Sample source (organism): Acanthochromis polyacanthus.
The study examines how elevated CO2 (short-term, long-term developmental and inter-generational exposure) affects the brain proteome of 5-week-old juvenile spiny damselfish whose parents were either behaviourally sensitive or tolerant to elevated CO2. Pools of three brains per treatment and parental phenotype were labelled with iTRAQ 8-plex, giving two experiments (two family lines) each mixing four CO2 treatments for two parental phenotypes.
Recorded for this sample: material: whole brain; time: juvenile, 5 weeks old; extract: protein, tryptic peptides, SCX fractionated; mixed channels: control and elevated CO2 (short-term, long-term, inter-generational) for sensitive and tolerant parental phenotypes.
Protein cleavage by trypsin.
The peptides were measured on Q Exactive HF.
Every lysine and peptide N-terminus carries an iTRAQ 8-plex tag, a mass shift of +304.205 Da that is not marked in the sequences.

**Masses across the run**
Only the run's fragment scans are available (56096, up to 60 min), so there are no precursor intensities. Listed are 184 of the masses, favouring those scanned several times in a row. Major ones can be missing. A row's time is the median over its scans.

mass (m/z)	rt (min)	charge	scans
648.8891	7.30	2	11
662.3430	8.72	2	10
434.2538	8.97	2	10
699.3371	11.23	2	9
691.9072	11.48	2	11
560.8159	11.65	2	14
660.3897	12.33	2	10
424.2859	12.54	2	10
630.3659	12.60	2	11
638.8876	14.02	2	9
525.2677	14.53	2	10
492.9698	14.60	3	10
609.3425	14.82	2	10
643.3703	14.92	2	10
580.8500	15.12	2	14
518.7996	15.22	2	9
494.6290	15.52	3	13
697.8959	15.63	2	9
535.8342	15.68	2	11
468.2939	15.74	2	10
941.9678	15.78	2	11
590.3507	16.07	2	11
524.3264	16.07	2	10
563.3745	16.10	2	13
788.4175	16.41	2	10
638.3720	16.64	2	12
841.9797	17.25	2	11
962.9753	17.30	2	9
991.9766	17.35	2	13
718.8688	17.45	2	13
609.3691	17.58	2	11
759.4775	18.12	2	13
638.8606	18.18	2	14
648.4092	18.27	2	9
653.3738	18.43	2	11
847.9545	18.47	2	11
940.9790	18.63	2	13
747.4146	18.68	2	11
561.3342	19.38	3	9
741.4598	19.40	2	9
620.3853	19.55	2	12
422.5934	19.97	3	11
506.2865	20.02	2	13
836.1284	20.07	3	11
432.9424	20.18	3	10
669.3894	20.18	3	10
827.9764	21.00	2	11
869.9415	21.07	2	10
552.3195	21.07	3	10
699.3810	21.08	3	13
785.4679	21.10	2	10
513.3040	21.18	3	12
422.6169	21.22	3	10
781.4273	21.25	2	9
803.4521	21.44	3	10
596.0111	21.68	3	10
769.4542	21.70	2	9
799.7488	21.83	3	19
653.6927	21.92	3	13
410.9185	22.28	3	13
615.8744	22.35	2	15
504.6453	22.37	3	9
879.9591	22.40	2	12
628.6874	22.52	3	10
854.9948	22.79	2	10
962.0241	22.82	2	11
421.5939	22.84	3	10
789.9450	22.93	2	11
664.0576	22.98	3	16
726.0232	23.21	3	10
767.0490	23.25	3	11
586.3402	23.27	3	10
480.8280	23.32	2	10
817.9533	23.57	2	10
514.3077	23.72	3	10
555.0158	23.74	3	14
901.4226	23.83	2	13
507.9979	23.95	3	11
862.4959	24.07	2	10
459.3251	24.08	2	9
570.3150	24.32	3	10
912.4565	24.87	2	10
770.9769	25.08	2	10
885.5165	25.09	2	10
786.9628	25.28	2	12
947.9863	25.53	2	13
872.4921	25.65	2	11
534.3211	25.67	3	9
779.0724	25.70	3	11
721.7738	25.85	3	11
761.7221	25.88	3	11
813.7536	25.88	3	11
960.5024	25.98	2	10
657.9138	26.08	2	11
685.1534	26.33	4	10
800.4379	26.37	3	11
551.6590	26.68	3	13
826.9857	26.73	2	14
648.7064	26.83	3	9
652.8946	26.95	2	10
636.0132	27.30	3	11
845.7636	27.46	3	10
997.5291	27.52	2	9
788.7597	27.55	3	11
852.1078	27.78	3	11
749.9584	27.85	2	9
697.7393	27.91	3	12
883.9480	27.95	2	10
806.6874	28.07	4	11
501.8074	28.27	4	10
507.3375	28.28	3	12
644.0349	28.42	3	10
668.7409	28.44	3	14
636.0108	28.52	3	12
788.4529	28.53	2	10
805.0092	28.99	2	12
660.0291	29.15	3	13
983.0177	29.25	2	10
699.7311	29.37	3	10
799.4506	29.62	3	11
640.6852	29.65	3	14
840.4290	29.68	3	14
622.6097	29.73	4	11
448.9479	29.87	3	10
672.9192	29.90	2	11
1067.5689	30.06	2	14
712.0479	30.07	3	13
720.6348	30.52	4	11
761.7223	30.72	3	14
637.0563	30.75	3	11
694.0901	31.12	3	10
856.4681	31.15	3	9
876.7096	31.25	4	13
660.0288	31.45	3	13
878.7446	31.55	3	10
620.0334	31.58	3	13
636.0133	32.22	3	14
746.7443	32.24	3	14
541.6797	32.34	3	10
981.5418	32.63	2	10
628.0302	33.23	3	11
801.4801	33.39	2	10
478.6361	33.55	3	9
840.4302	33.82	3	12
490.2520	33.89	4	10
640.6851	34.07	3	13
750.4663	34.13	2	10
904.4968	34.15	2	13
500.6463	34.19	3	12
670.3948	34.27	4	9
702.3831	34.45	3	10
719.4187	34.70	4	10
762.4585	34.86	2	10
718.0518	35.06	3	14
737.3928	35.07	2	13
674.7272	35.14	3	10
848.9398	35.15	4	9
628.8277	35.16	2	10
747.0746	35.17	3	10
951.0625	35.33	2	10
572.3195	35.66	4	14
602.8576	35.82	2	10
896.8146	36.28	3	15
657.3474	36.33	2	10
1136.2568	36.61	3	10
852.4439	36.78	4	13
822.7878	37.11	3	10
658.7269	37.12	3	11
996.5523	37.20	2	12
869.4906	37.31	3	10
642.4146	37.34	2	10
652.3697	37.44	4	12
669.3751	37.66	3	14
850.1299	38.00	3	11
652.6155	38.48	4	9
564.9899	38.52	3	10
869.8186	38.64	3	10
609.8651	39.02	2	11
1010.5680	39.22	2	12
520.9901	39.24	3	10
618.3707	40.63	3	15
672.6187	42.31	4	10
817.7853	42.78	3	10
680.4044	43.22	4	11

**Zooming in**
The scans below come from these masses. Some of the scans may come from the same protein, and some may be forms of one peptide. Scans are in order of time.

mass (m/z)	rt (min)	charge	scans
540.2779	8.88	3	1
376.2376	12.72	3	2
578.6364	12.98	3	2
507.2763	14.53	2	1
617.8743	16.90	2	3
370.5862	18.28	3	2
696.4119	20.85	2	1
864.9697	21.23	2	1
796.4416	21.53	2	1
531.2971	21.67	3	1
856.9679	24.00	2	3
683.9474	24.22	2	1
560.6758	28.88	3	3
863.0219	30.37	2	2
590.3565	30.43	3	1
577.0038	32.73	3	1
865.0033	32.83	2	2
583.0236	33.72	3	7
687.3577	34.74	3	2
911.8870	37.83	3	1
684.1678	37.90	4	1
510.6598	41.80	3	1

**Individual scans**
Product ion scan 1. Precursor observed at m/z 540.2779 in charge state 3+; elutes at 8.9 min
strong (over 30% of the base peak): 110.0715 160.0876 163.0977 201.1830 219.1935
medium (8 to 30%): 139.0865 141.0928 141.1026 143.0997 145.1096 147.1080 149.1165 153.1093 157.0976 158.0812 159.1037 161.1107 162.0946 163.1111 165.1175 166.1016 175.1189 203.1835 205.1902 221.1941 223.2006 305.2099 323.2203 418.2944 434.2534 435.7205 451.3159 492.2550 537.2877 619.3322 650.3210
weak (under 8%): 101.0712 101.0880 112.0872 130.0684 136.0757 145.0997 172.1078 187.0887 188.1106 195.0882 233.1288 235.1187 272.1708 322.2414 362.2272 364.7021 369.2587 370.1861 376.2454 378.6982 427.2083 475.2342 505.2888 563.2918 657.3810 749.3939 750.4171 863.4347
Identified fragments:
175.1189,y1 +R
492.2550,y4 +PYG
563.2918,y5 +A
650.3210,y6 +S
749.3939,y7 +V
863.4347,y8 +N
434.2534,b1 +E
505.2888,b2 +A
619.3322,b3 +N
378.6982,b4++ +H
435.7205,b5++ +N
370.1861,b4-NH3++
427.2083,b5-NH3++
110.0715,immonium H
112.0872,immonium R-NH3
136.0757,immonium Y
305.2099,tag ion
Candidates:
1) EANHNVSAPYGR | secure, 99%
Protein: Cytoplasmic FMR1-interacting protein (A0A3Q1ETK9)

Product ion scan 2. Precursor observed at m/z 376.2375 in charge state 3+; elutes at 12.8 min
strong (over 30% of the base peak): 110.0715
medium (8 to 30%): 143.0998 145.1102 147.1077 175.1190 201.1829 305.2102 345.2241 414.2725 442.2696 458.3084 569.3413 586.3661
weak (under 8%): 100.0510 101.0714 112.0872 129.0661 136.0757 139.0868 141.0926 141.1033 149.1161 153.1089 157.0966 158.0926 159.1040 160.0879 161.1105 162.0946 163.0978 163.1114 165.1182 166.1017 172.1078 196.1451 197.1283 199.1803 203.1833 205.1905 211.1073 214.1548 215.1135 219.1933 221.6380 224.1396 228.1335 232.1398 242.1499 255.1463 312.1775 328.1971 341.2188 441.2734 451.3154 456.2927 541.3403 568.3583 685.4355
Identified fragments:
175.1190,y1 +R
232.1398,y2 +G
345.2241,y3 +L
458.3084,y4 +L
586.3661,y5 +Q
685.4355,y6 +V
442.2696,b1 +H
221.6380,b1++
541.3403,b2 +V
158.0926,y1-NH3
215.1135,y2-NH3
328.1971,y3-NH3
569.3413,y5-NH3
414.2725,a1
214.1548,int(QL-CO)
228.1335,int(VQ)
242.1499,int(QL)
341.2188,int(VQL)
101.0714,immonium Q
110.0715,immonium H
112.0872,immonium R-NH3
305.2102,tag ion
Candidates:
1) HVQLLGR | secure, 99%
Protein: Cytoplasmic FMR1-interacting protein (A0A3Q1ETK9)

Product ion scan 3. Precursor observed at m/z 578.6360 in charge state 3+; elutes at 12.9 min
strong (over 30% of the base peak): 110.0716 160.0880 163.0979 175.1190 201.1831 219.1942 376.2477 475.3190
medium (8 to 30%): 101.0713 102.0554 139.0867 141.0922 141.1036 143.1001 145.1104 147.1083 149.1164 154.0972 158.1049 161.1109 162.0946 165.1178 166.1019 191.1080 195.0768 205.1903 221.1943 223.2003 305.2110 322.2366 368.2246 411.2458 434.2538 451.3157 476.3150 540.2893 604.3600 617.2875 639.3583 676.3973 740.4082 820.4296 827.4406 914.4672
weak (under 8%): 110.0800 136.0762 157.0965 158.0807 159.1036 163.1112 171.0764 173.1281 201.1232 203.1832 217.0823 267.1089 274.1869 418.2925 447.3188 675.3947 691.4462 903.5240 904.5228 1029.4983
Identified fragments:
175.1190,y1 +R
274.1869,y2 +V
411.2458,y3 +H
540.2893,y4 +E
639.3583,y5 +V
740.4082,y6 +T
827.4406,y7 +S
914.4672,y8 +S
1029.4983,y9 +D
376.2477,b1 +A
475.3190,b2 +V
604.3600,b3 +E
820.4296,b5 +TD
447.3188,a2
102.0554,immonium E
110.0716,immonium H
305.2110,tag ion
Candidates:
1) AVETDSSTVEHVR | secure, 99%
Protein: Cytoplasmic FMR1-interacting protein (A0A3Q1ETK9)

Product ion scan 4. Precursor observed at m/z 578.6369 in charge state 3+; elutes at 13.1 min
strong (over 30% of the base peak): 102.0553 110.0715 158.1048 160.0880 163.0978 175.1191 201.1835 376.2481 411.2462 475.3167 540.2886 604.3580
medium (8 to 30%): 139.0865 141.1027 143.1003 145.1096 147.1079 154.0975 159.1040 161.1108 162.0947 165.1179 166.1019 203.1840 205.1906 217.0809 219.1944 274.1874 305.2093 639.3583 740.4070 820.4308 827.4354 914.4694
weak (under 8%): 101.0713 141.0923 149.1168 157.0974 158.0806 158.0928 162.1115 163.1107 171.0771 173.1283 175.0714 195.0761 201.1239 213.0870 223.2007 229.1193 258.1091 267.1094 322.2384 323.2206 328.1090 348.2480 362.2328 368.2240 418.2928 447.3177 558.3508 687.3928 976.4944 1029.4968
Same precursor as scan 3 and at about the same time. Shared peaks include scan 3's y2, y3, y4, y5, y6, y7, y8 and y9.
Identified fragments:
175.1191,y1 +R
274.1874,y2 +V
411.2462,y3 +H
540.2886,y4 +E
639.3583,y5 +V
740.4070,y6 +T
827.4354,y7 +S
914.4694,y8 +S
1029.4968,y9 +D
376.2481,b1 +A
475.3167,b2 +V
604.3580,b3 +E
820.4308,b5 +TD
158.0928,y1-NH3
687.3928,b4-H2O
976.4944,b7-H2O
447.3177,a2
173.1283,int(TV-CO)
175.0714,int(SS)
201.1239,int(TV)
217.0809,int(TD)
229.1193,int(VE)
267.1094,int(EH)
102.0553,immonium E
110.0715,immonium H
Candidates:
1) AVETDSSTVEHVR | secure, 99%
Protein: Cytoplasmic FMR1-interacting protein (A0A3Q1ETK9)

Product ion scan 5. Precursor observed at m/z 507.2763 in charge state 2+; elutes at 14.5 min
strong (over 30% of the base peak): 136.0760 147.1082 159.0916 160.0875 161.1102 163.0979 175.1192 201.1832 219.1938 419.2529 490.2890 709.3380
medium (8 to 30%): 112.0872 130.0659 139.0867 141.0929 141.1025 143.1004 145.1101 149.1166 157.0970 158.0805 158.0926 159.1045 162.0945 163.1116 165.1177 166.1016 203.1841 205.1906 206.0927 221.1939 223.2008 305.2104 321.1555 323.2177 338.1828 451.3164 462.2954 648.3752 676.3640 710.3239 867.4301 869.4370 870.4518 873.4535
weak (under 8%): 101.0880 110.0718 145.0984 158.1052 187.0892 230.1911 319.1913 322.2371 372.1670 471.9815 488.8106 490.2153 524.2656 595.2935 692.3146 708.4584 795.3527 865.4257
Identified fragments: none made
Candidates: not identified

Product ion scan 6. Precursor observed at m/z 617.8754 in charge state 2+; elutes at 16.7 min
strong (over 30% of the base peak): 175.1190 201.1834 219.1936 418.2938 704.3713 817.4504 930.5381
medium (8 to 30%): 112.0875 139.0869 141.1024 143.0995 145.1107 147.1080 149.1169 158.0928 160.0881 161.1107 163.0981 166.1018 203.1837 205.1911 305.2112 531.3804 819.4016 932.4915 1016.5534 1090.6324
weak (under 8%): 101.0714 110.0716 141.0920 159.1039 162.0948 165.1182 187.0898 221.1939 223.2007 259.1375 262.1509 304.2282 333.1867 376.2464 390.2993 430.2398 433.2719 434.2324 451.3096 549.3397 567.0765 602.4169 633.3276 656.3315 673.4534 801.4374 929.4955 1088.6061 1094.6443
Identified fragments:
175.1190,y1 +R
333.1867,y3 +GT
434.2324,y4 +T
633.3276,y6 +AQ
704.3713,y7 +A
817.4504,y8 +I
418.2938,b1 +L
531.3804,b2 +I
602.4169,b3 +A
673.4534,b4 +A
158.0928,y1-NH3
259.1375,y2-NH3
390.2993,a1
101.0714,immonium Q
112.0875,immonium R-NH3
305.2112,tag ion
Candidates:
1) LIAAQTGTR | secure, 99%
Protein: Ubiquitin-like protein 5 (A0A3Q1G3V8)

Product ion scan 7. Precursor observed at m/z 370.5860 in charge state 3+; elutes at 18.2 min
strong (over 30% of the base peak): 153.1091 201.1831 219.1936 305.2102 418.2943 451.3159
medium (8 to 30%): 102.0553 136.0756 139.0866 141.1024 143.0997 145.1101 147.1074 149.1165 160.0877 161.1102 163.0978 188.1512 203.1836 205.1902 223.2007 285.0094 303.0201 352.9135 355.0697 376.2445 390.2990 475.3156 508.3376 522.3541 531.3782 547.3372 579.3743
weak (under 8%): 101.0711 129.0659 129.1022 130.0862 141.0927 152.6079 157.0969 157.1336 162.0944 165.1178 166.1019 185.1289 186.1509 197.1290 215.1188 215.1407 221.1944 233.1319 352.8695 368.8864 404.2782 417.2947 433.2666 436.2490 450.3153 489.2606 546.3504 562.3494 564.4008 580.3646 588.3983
Identified fragments: none made
Candidates: unassigned

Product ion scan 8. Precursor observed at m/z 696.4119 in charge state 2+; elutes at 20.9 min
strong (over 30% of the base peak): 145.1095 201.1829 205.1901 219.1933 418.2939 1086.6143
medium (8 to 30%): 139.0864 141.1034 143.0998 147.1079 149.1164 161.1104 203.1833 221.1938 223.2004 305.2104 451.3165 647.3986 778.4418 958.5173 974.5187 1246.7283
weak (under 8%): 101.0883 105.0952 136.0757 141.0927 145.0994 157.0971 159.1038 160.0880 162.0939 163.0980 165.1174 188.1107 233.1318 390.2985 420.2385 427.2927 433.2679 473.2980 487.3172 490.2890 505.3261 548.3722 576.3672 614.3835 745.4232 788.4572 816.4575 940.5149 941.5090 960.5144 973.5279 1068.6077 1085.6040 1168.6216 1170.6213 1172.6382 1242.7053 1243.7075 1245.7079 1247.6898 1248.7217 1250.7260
Identified fragments:
451.3165,y1 +K
614.3835,y2 +Y
745.4232,y3 +M
816.4575,y4 +A
974.5187,y6 +SA
418.2939,b1 +I
505.3261,b2 +S
576.3672,b3 +A
647.3986,b4 +A
778.4418,b5 +M
941.5090,b6 +Y
487.3172,b2-H2O
390.2985,a1
548.3722,a3
136.0757,immonium Y
305.2104,tag ion
Candidates:
1) ISAAMYK | secure, 99%
Protein: Cytoplasmic FMR1-interacting protein (A0A3Q1ETK9)

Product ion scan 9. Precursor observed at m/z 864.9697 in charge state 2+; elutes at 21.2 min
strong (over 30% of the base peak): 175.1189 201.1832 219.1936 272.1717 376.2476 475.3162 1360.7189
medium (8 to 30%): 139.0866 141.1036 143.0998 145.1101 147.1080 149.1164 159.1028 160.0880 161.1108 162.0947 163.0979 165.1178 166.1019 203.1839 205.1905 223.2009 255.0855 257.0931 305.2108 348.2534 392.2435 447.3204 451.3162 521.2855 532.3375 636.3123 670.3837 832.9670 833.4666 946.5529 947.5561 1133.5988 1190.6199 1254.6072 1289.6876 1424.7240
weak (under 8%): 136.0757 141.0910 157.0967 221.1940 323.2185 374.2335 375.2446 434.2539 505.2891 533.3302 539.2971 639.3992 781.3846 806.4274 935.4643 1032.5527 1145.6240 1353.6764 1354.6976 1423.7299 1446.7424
Identified fragments:
175.1189,y1 +R
1254.6072,y11
1353.6764,y12 +V
376.2476,b1 +A
475.3162,b2 +V
532.3375,b3 +G
1032.5527,b8
348.2534,a1
447.3204,a2
832.9670,prec-CH4SO++
136.0757,immonium Y
305.2108,tag ion
833.4666,prec-CH4SO++ isotope
Candidates:
1) AVGPSSTQLYM[+15.9949]VR | secure, 99%
Protein: Cytoplasmic FMR1-interacting protein (A0A3Q1ETK9)

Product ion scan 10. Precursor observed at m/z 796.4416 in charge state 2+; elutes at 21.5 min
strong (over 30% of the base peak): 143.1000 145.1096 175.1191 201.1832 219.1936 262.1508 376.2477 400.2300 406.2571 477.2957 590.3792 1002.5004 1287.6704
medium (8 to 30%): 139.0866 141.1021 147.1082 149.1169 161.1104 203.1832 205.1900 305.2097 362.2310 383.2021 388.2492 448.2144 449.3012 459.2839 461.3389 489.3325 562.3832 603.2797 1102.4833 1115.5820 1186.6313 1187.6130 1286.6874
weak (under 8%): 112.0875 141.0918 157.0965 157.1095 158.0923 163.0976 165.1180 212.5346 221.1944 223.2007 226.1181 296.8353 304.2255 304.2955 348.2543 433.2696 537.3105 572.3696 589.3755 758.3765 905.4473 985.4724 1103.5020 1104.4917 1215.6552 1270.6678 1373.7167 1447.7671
Identified fragments:
175.1191,y1 +R
400.2300,y3 +PQ
758.3765,y6 +TQE
905.4473,y7 +F
1002.5004,y8 +P
1115.5820,y9 +I
1186.6313,y10 +A
406.2571,b1 +T
477.2957,b2 +A
590.3792,b3 +I
157.1095,y1-H2O
158.0923,y1-NH3
383.2021,y3-NH3
985.4724,y8-NH3
459.2839,b2-H2O
572.3696,b3-H2O
449.3012,a2
562.3832,a3
603.2797,int(PFTQE)
112.0875,immonium R-NH3
305.2097,tag ion
Candidates:
1) TAIPFTQEPQR | secure, 99%
Protein: Cytoplasmic FMR1-interacting protein (A0A3Q1ETK9)

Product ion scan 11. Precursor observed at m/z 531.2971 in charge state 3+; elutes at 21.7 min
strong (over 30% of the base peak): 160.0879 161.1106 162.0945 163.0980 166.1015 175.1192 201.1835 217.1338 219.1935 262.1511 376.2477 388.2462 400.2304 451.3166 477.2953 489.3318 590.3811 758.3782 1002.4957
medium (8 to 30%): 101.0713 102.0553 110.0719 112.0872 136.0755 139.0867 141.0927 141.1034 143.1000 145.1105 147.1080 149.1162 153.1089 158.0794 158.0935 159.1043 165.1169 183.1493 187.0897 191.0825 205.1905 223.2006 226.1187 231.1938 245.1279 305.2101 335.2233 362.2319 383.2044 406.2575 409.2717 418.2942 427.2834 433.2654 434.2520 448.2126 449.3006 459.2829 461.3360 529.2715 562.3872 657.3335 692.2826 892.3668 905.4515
Same neutral mass as scan 10, in a different charge state and at about the same time. Shared peaks include scan 10's b1, b2, b3, y1, y3, y6, y7 and y8.
Identified fragments:
175.1192,y1 +R
400.2304,y3 +PQ
529.2715,y4 +E
657.3335,y5 +Q
758.3782,y6 +T
905.4515,y7 +F
1002.4957,y8 +P
406.2575,b1 +T
477.2953,b2 +A
590.3811,b3 +I
158.0935,y1-NH3
383.2044,y3-NH3
459.2829,b2-H2O
449.3006,a2
562.3872,a3
101.0713,immonium Q
102.0553,immonium E
112.0872,immonium R-NH3
305.2101,tag ion
Candidates:
1) TAIPFTQEPQR | secure, 99%
Protein: Cytoplasmic FMR1-interacting protein (A0A3Q1ETK9)

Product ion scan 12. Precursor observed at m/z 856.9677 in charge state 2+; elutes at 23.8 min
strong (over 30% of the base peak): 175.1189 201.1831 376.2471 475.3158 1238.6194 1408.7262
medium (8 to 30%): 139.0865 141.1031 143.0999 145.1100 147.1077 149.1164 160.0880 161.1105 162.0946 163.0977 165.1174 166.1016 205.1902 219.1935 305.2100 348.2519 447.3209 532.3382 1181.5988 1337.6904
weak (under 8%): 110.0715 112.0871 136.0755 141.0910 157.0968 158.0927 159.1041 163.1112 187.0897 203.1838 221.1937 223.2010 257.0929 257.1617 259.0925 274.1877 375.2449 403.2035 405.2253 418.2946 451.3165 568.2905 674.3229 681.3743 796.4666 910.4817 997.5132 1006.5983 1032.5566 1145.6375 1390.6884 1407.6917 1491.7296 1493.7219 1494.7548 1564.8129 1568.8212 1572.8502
Against scan 9, the neutral mass is about 16.00 Da lighter. Recurring here: scan 9's b1, b2, b3, b8 and y1. Shifted by that mass: that scan's y11 to 1238.6194, y12 to 1337.6904.
Identified fragments:
175.1189,y1 +R
274.1877,y2 +V
405.2253,y3 +M
568.2905,y4 +Y
681.3743,y5 +L
910.4817,y7 +TQ
997.5132,y8 +S
1181.5988,y10 +PS
1238.6194,y11 +G
1337.6904,y12 +V
376.2471,b1 +A
475.3158,b2 +V
532.3382,b3 +G
1032.5566,b8
1145.6375,b9 +L
158.0927,y1-NH3
257.1617,y2-NH3
348.2519,a1
447.3209,a2
157.0968,int(VG)
112.0871,immonium R-NH3
136.0755,immonium Y
305.2100,tag ion
Candidates:
1) AVGPSSTQLYMVR | secure, 99%
Protein: Cytoplasmic FMR1-interacting protein (A0A3Q1ETK9)

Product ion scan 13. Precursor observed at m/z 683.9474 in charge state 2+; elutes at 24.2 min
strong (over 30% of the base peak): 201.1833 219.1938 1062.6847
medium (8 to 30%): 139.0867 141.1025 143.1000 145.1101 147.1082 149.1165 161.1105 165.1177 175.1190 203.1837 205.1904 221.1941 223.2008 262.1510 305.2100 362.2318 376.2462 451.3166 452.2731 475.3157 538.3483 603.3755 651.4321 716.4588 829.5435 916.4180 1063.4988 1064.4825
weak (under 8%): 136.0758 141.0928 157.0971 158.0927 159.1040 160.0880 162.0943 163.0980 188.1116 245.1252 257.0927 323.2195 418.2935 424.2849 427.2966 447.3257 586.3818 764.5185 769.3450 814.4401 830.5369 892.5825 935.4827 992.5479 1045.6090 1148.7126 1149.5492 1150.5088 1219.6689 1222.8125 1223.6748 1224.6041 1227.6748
Identified fragments:
451.3166,y1 +K
538.3483,y2 +S
651.4321,y3 +L
764.5185,y4 +L
892.5825,y5 +Q
362.2318,b1 +G
475.3157,b2 +L
603.3755,b3 +Q
716.4588,b4 +L
829.5435,b5 +L
447.3257,a2
305.2100,tag ion
Candidates:
1) GLQLLSK | secure, 98%
Protein: Cytoplasmic FMR1-interacting protein (A0A3Q1ETK9)

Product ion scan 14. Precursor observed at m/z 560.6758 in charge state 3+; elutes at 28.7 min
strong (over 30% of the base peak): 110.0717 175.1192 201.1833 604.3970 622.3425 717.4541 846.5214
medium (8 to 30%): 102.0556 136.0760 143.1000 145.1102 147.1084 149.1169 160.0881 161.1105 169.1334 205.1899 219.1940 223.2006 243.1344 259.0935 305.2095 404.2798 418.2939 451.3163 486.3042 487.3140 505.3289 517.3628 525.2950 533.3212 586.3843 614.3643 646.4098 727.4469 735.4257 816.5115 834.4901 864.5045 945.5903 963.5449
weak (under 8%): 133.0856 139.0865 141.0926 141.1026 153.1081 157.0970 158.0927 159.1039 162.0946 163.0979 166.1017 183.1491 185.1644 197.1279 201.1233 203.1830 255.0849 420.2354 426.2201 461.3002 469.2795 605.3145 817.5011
Identified fragments:
175.1192,y1 +R
426.2201,y3 +NH
525.2950,y4 +V
622.3425,y5 +P
735.4257,y6 +L
834.4901,y7 +V
963.5449,y8 +E
404.2798,b1 +V
505.3289,b2 +T
604.3970,b3 +V
846.5214,b5 +LE
945.5903,b6 +V
158.0927,y1-NH3
605.3145,y5-NH3
487.3140,b2-H2O
586.3843,b3-H2O
169.1334,int(PV-CO)
197.1279,int(PV)
201.1233,int(TV)
243.1344,int(LE)
102.0556,immonium E
110.0717,immonium H
Candidates:
1) VTVLEVLPVNHR | secure, 99%
Protein: Replication protein A subunit (A0A3Q1GWS0)
Likely co-fragmented peptide: LDLAVHLQPITR, 3+, precursor 560.67. Ions: y4 486.3042, b2 533.3212, y5 614.3643, b3 646.4098, y6 727.4469, b5 816.5115, y7 864.5045

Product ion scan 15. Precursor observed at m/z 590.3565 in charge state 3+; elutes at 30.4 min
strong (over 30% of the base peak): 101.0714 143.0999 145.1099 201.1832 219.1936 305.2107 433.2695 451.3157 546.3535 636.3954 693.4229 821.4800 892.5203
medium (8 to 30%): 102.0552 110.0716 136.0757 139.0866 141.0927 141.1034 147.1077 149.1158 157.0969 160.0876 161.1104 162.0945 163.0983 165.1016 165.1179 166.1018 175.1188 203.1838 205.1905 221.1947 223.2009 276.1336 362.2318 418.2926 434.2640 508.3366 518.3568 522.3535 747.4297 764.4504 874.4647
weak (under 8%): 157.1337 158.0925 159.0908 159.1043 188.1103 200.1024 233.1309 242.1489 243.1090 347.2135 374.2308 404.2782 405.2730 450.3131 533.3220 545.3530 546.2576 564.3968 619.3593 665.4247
Identified fragments:
451.3157,y1 +K
522.3535,y2 +A
636.3954,y3 +N
764.4504,y4 +Q
362.2318,b1 +G
433.2695,b2 +A
546.3535,b3 +L
693.4229,b4 +F
821.4800,b5 +Q
892.5203,b6 +A
747.4297,y4-NH3
405.2730,a2
518.3568,a3
665.4247,a4
101.0714,immonium Q
305.2107,tag ion
Candidates:
1) GALFQALQNAK | secure, 99%
Protein: Prune exopolyphosphatase (A0A3Q1G2K0)

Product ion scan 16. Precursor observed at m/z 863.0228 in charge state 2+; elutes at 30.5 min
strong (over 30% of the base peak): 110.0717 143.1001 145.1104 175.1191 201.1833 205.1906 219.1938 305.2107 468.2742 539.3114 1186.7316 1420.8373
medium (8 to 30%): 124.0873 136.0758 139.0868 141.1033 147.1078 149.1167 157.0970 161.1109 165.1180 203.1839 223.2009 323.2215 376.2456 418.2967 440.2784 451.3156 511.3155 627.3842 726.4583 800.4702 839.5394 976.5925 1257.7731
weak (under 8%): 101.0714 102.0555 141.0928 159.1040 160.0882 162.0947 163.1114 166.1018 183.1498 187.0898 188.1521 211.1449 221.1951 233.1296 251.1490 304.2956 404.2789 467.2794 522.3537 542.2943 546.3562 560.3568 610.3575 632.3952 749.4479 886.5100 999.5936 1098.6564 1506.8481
Identified fragments:
175.1191,y1 +R
627.3842,y5
726.4583,y6 +V
839.5394,y7 +L
976.5925,y8 +H
1186.7316,y10 +PL
1257.7731,y11 +A
468.2742,b1 +Y
539.3114,b2 +A
749.4479,b4 +PL
886.5100,b5 +H
999.5936,b6 +L
1098.6564,b7 +V
610.3575,y5-NH3
440.2784,a1
511.3155,a2
560.3568,int(PLHLV)
102.0555,immonium E
110.0717,immonium H
136.0758,immonium Y
305.2107,tag ion
Candidates:
1) YAPLHLVPLIER | secure, 99%
Protein: Cytoplasmic FMR1-interacting protein (A0A3Q1ETK9)

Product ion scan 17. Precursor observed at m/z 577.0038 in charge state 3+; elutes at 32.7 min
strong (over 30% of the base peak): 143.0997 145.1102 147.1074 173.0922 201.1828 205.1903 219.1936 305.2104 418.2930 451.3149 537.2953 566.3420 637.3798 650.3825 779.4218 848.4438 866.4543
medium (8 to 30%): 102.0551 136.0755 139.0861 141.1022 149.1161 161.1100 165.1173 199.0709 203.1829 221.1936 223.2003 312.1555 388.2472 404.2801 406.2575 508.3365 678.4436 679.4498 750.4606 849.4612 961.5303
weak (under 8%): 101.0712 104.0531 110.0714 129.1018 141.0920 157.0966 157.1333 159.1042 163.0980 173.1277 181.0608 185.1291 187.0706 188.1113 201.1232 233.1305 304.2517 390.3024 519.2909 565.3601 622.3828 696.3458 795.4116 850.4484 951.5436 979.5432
Identified fragments:
451.3149,y1 +K
566.3420,y2 +D
637.3798,y3 +A
750.4606,y4 +I
406.2575,b1 +T
537.2953,b2 +M
650.3825,b3 +L
779.4218,b4 +E
866.4543,b5 +S
979.5432,b6 +L
519.2909,b2-H2O
848.4438,b5-H2O
961.5303,b6-H2O
622.3828,a3
951.5436,a6
102.0551,immonium E
104.0531,immonium M
305.2104,tag ion
Candidates:
1) TMLESLIADK | secure, 99%
Protein: Cytoplasmic FMR1-interacting protein (A0A3Q1ETK9)

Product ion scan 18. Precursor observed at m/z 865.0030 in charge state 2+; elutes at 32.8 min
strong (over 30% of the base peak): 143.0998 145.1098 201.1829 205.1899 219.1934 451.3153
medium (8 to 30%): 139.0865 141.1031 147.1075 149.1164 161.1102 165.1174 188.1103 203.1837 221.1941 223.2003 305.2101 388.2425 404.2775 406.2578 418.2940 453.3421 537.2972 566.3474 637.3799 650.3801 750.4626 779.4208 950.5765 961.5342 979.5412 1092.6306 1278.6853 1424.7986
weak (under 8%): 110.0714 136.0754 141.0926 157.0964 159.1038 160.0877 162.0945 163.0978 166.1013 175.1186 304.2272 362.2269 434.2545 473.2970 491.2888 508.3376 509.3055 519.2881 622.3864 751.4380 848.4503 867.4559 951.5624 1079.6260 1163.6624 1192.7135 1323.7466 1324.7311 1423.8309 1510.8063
Same neutral mass as scan 17, in a different charge state and at about the same time. The peaks in common include scan 17's b2, b3, b4, b6, y1, y2, y3 and y4.
Identified fragments:
451.3153,y1 +K
566.3474,y2 +D
637.3799,y3 +A
750.4626,y4 +I
950.5765,y6 +SL
1079.6260,y7 +E
1192.7135,y8 +L
1323.7466,y9 +M
406.2578,b1 +T
537.2972,b2 +M
650.3801,b3 +L
779.4208,b4 +E
979.5412,b6 +SL
1092.6306,b7 +I
1163.6624,b8 +A
1278.6853,b9 +D
519.2881,b2-H2O
848.4503,b5-H2O
961.5342,b6-H2O
509.3055,a2
622.3864,a3
305.2101,tag ion
Candidates:
1) TMLESLIADK | secure, 99%
Protein: Cytoplasmic FMR1-interacting protein (A0A3Q1ETK9)

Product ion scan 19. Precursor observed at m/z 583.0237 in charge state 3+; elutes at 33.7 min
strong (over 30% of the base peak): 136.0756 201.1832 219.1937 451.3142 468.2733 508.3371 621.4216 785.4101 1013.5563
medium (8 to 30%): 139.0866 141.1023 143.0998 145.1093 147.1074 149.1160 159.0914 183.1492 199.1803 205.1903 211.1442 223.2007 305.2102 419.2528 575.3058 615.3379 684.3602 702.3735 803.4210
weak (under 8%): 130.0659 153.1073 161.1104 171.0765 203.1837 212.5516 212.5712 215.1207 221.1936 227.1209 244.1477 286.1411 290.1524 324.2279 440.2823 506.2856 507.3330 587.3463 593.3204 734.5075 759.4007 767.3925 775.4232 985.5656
Identified fragments: none made
Candidates: none found

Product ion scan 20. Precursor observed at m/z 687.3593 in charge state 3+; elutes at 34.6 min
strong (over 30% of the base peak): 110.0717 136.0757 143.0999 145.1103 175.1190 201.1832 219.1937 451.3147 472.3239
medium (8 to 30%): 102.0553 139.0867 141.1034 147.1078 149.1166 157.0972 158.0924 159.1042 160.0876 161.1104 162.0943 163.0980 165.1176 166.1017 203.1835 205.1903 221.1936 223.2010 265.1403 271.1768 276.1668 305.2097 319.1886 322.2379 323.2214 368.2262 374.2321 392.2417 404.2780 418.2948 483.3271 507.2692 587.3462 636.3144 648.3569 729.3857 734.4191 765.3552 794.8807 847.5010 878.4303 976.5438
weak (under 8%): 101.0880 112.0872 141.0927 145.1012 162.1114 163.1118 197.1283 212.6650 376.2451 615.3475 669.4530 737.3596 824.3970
Identified fragments:
175.1190,y1 +R
472.3239,y4 +LAL
587.3462,y5 +D
734.4191,y6 +F
847.5010,y7 +L
976.5438,y8 +E
648.3569,y10++ +YR
392.2417,b1 +S
507.2692,b2 +D
636.3144,b3 +E
765.3552,b4 +E
737.3596,b9++
794.8807,b10++ +D
158.0924,y1-NH3
271.1768,y2-NH3
878.4303,b12-NH3++
102.0553,immonium E
112.0872,immonium R-NH3
136.0757,immonium Y
305.2097,tag ion
Candidates:
1) SDEEYRELFDLALR | secure, 99%
Protein: Cytoplasmic FMR1-interacting protein (A0A3Q1ETK9)

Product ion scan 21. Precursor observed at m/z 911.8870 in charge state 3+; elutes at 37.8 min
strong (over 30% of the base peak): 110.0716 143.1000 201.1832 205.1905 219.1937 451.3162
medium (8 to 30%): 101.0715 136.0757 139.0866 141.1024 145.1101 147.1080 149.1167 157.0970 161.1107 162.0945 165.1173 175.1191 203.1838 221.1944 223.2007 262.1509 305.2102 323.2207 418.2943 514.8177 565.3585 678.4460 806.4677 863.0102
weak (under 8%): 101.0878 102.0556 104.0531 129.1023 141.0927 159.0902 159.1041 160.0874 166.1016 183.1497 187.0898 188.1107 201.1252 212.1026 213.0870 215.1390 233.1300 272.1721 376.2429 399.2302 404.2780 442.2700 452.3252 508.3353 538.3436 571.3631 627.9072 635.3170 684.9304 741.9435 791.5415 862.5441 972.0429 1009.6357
Identified fragments:
451.3162,y1 +K
565.3585,y2 +N
678.4460,y3 +L
791.5415,y4 +I
1009.6357,y6 +FA
514.8177,b3++ +KYQ
571.3631,b4++ +I
627.9072,b5++ +L
684.9304,b6++ +N
741.9435,b7++ +N
806.4677,b8++ +E
863.0102,b9++ +I
442.2700,b2-NH3++
101.0715,immonium Q
102.0556,immonium E
136.0757,immonium Y
305.2102,tag ion
Candidates:
1) KYQILNNEIFAILNK | secure, 99%
Protein: Cytoplasmic FMR1-interacting protein (A0A3Q1ETK9)

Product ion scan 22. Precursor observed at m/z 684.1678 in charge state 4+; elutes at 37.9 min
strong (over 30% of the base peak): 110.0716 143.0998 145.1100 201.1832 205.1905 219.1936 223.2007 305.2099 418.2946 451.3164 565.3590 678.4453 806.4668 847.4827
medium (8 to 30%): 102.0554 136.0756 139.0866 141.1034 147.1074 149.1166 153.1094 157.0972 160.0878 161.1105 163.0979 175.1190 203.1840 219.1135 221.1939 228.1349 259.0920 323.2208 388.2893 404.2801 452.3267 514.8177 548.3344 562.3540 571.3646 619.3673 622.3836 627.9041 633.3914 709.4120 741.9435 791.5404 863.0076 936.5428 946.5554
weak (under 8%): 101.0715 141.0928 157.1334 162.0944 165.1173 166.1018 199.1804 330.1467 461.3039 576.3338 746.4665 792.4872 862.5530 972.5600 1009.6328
The same neutral mass as scan 21, in a different charge state and at about the same time. Recurring here: scan 21's b5++, b7++, b8++, b9++, y1, y2, y3 and y6.
Identified fragments:
451.3164,y1 +K
565.3590,y2 +N
678.4453,y3 +L
1009.6328,y6 +FAI
514.8177,b3++ +KYQ
571.3646,b4++ +I
627.9041,b5++ +L
741.9435,b7++ +NN
806.4668,b8++ +E
863.0076,b9++ +I
936.5428,b10++ +F
548.3344,y2-NH3
562.3540,b4-H2O++
101.0715,immonium Q
102.0554,immonium E
136.0756,immonium Y
305.2099,tag ion
Candidates:
1) KYQILNNEIFAILNK | secure, 99%
Protein: Cytoplasmic FMR1-interacting protein (A0A3Q1ETK9)

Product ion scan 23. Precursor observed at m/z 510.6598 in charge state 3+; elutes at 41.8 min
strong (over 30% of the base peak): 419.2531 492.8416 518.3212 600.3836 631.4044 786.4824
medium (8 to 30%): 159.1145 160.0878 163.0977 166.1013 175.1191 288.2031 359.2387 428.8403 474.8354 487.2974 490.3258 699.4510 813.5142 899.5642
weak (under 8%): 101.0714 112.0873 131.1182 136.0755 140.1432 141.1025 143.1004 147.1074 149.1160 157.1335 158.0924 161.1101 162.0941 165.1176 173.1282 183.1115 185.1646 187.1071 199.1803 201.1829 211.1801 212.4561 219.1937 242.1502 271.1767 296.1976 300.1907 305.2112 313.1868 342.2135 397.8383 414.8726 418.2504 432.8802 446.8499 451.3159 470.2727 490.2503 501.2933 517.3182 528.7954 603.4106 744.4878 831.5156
Identified fragments:
175.1191,y1 +R
288.2031,y2 +I
359.2387,y3 +A
487.2974,y4 +Q
600.3836,y5 +L
699.4510,y6 +V
786.4824,y7 +S
899.5642,y8 +I
419.2531,b1 +N
518.3212,b2 +V
631.4044,b3 +L
744.4878,b4 +I
831.5156,b5 +S
158.0924,y1-NH3
271.1767,y2-NH3
342.2135,y3-NH3
470.2727,y4-NH3
501.2933,b2-NH3
813.5142,b5-H2O
490.3258,a2
603.4106,a3
187.1071,int(SV)
242.1502,int(LQ)
300.1907,int(ISV)
313.1868,int(LQA)
101.0714,immonium Q
112.0873,immonium R-NH3
305.2112,tag ion
Candidates:
1) NVLISVLQAIR | secure, 99%
Protein: Cytoplasmic FMR1-interacting protein (A0A3Q1ETK9)

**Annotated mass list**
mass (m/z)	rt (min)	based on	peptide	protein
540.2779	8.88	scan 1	EANHNVSAPYGR	Cytoplasmic FMR1-interacting protein (A0A3Q1ETK9)
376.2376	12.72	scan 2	HVQLLGR	Cytoplasmic FMR1-interacting protein (A0A3Q1ETK9)
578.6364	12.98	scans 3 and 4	AVETDSSTVEHVR	Cytoplasmic FMR1-interacting protein (A0A3Q1ETK9)
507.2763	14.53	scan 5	no label	-
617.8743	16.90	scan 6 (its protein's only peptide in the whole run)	LIAAQTGTR	Ubiquitin-like protein 5 (A0A3Q1G3V8) (rests on one peptide)
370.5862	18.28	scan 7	no label	-
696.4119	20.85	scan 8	ISAAMYK	Cytoplasmic FMR1-interacting protein (A0A3Q1ETK9)
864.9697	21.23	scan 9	AVGPSSTQLYM[+15.9949]VR	Cytoplasmic FMR1-interacting protein (A0A3Q1ETK9)
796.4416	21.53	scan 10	TAIPFTQEPQR	Cytoplasmic FMR1-interacting protein (A0A3Q1ETK9)
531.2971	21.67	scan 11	TAIPFTQEPQR	Cytoplasmic FMR1-interacting protein (A0A3Q1ETK9)
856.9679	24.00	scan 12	AVGPSSTQLYMVR	Cytoplasmic FMR1-interacting protein (A0A3Q1ETK9)
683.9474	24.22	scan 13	GLQLLSK	Cytoplasmic FMR1-interacting protein (A0A3Q1ETK9)
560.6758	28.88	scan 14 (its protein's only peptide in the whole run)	VTVLEVLPVNHR	Replication protein A subunit (A0A3Q1GWS0) (rests on one peptide)
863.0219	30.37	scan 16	YAPLHLVPLIER	Cytoplasmic FMR1-interacting protein (A0A3Q1ETK9)
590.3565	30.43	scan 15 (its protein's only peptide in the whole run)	GALFQALQNAK	Prune exopolyphosphatase (A0A3Q1G2K0) (rests on one peptide)
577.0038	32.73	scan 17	TMLESLIADK	Cytoplasmic FMR1-interacting protein (A0A3Q1ETK9)
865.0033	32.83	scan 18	TMLESLIADK	Cytoplasmic FMR1-interacting protein (A0A3Q1ETK9)
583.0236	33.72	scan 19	no label	-
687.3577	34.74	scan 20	SDEEYRELFDLALR	Cytoplasmic FMR1-interacting protein (A0A3Q1ETK9)
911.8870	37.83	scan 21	KYQILNNEIFAILNK	Cytoplasmic FMR1-interacting protein (A0A3Q1ETK9)
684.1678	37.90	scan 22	KYQILNNEIFAILNK	Cytoplasmic FMR1-interacting protein (A0A3Q1ETK9)
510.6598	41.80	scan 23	NVLISVLQAIR	Cytoplasmic FMR1-interacting protein (A0A3Q1ETK9)

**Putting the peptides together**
- Scans 1, 2, 3, 4, 8, 9, 10, 11, 12, 13, 16, 17, 18, 20, 21, 22 and 23: 12 peptides of Cytoplasmic FMR1-interacting protein (A0A3Q1ETK9). These scans cover residues 381-401, 503-513, 549-571, 752-758, 770-776, 825-836, 865-875, 1053-1064, 1209-1223 and 1227-1239 of its 1253 residues.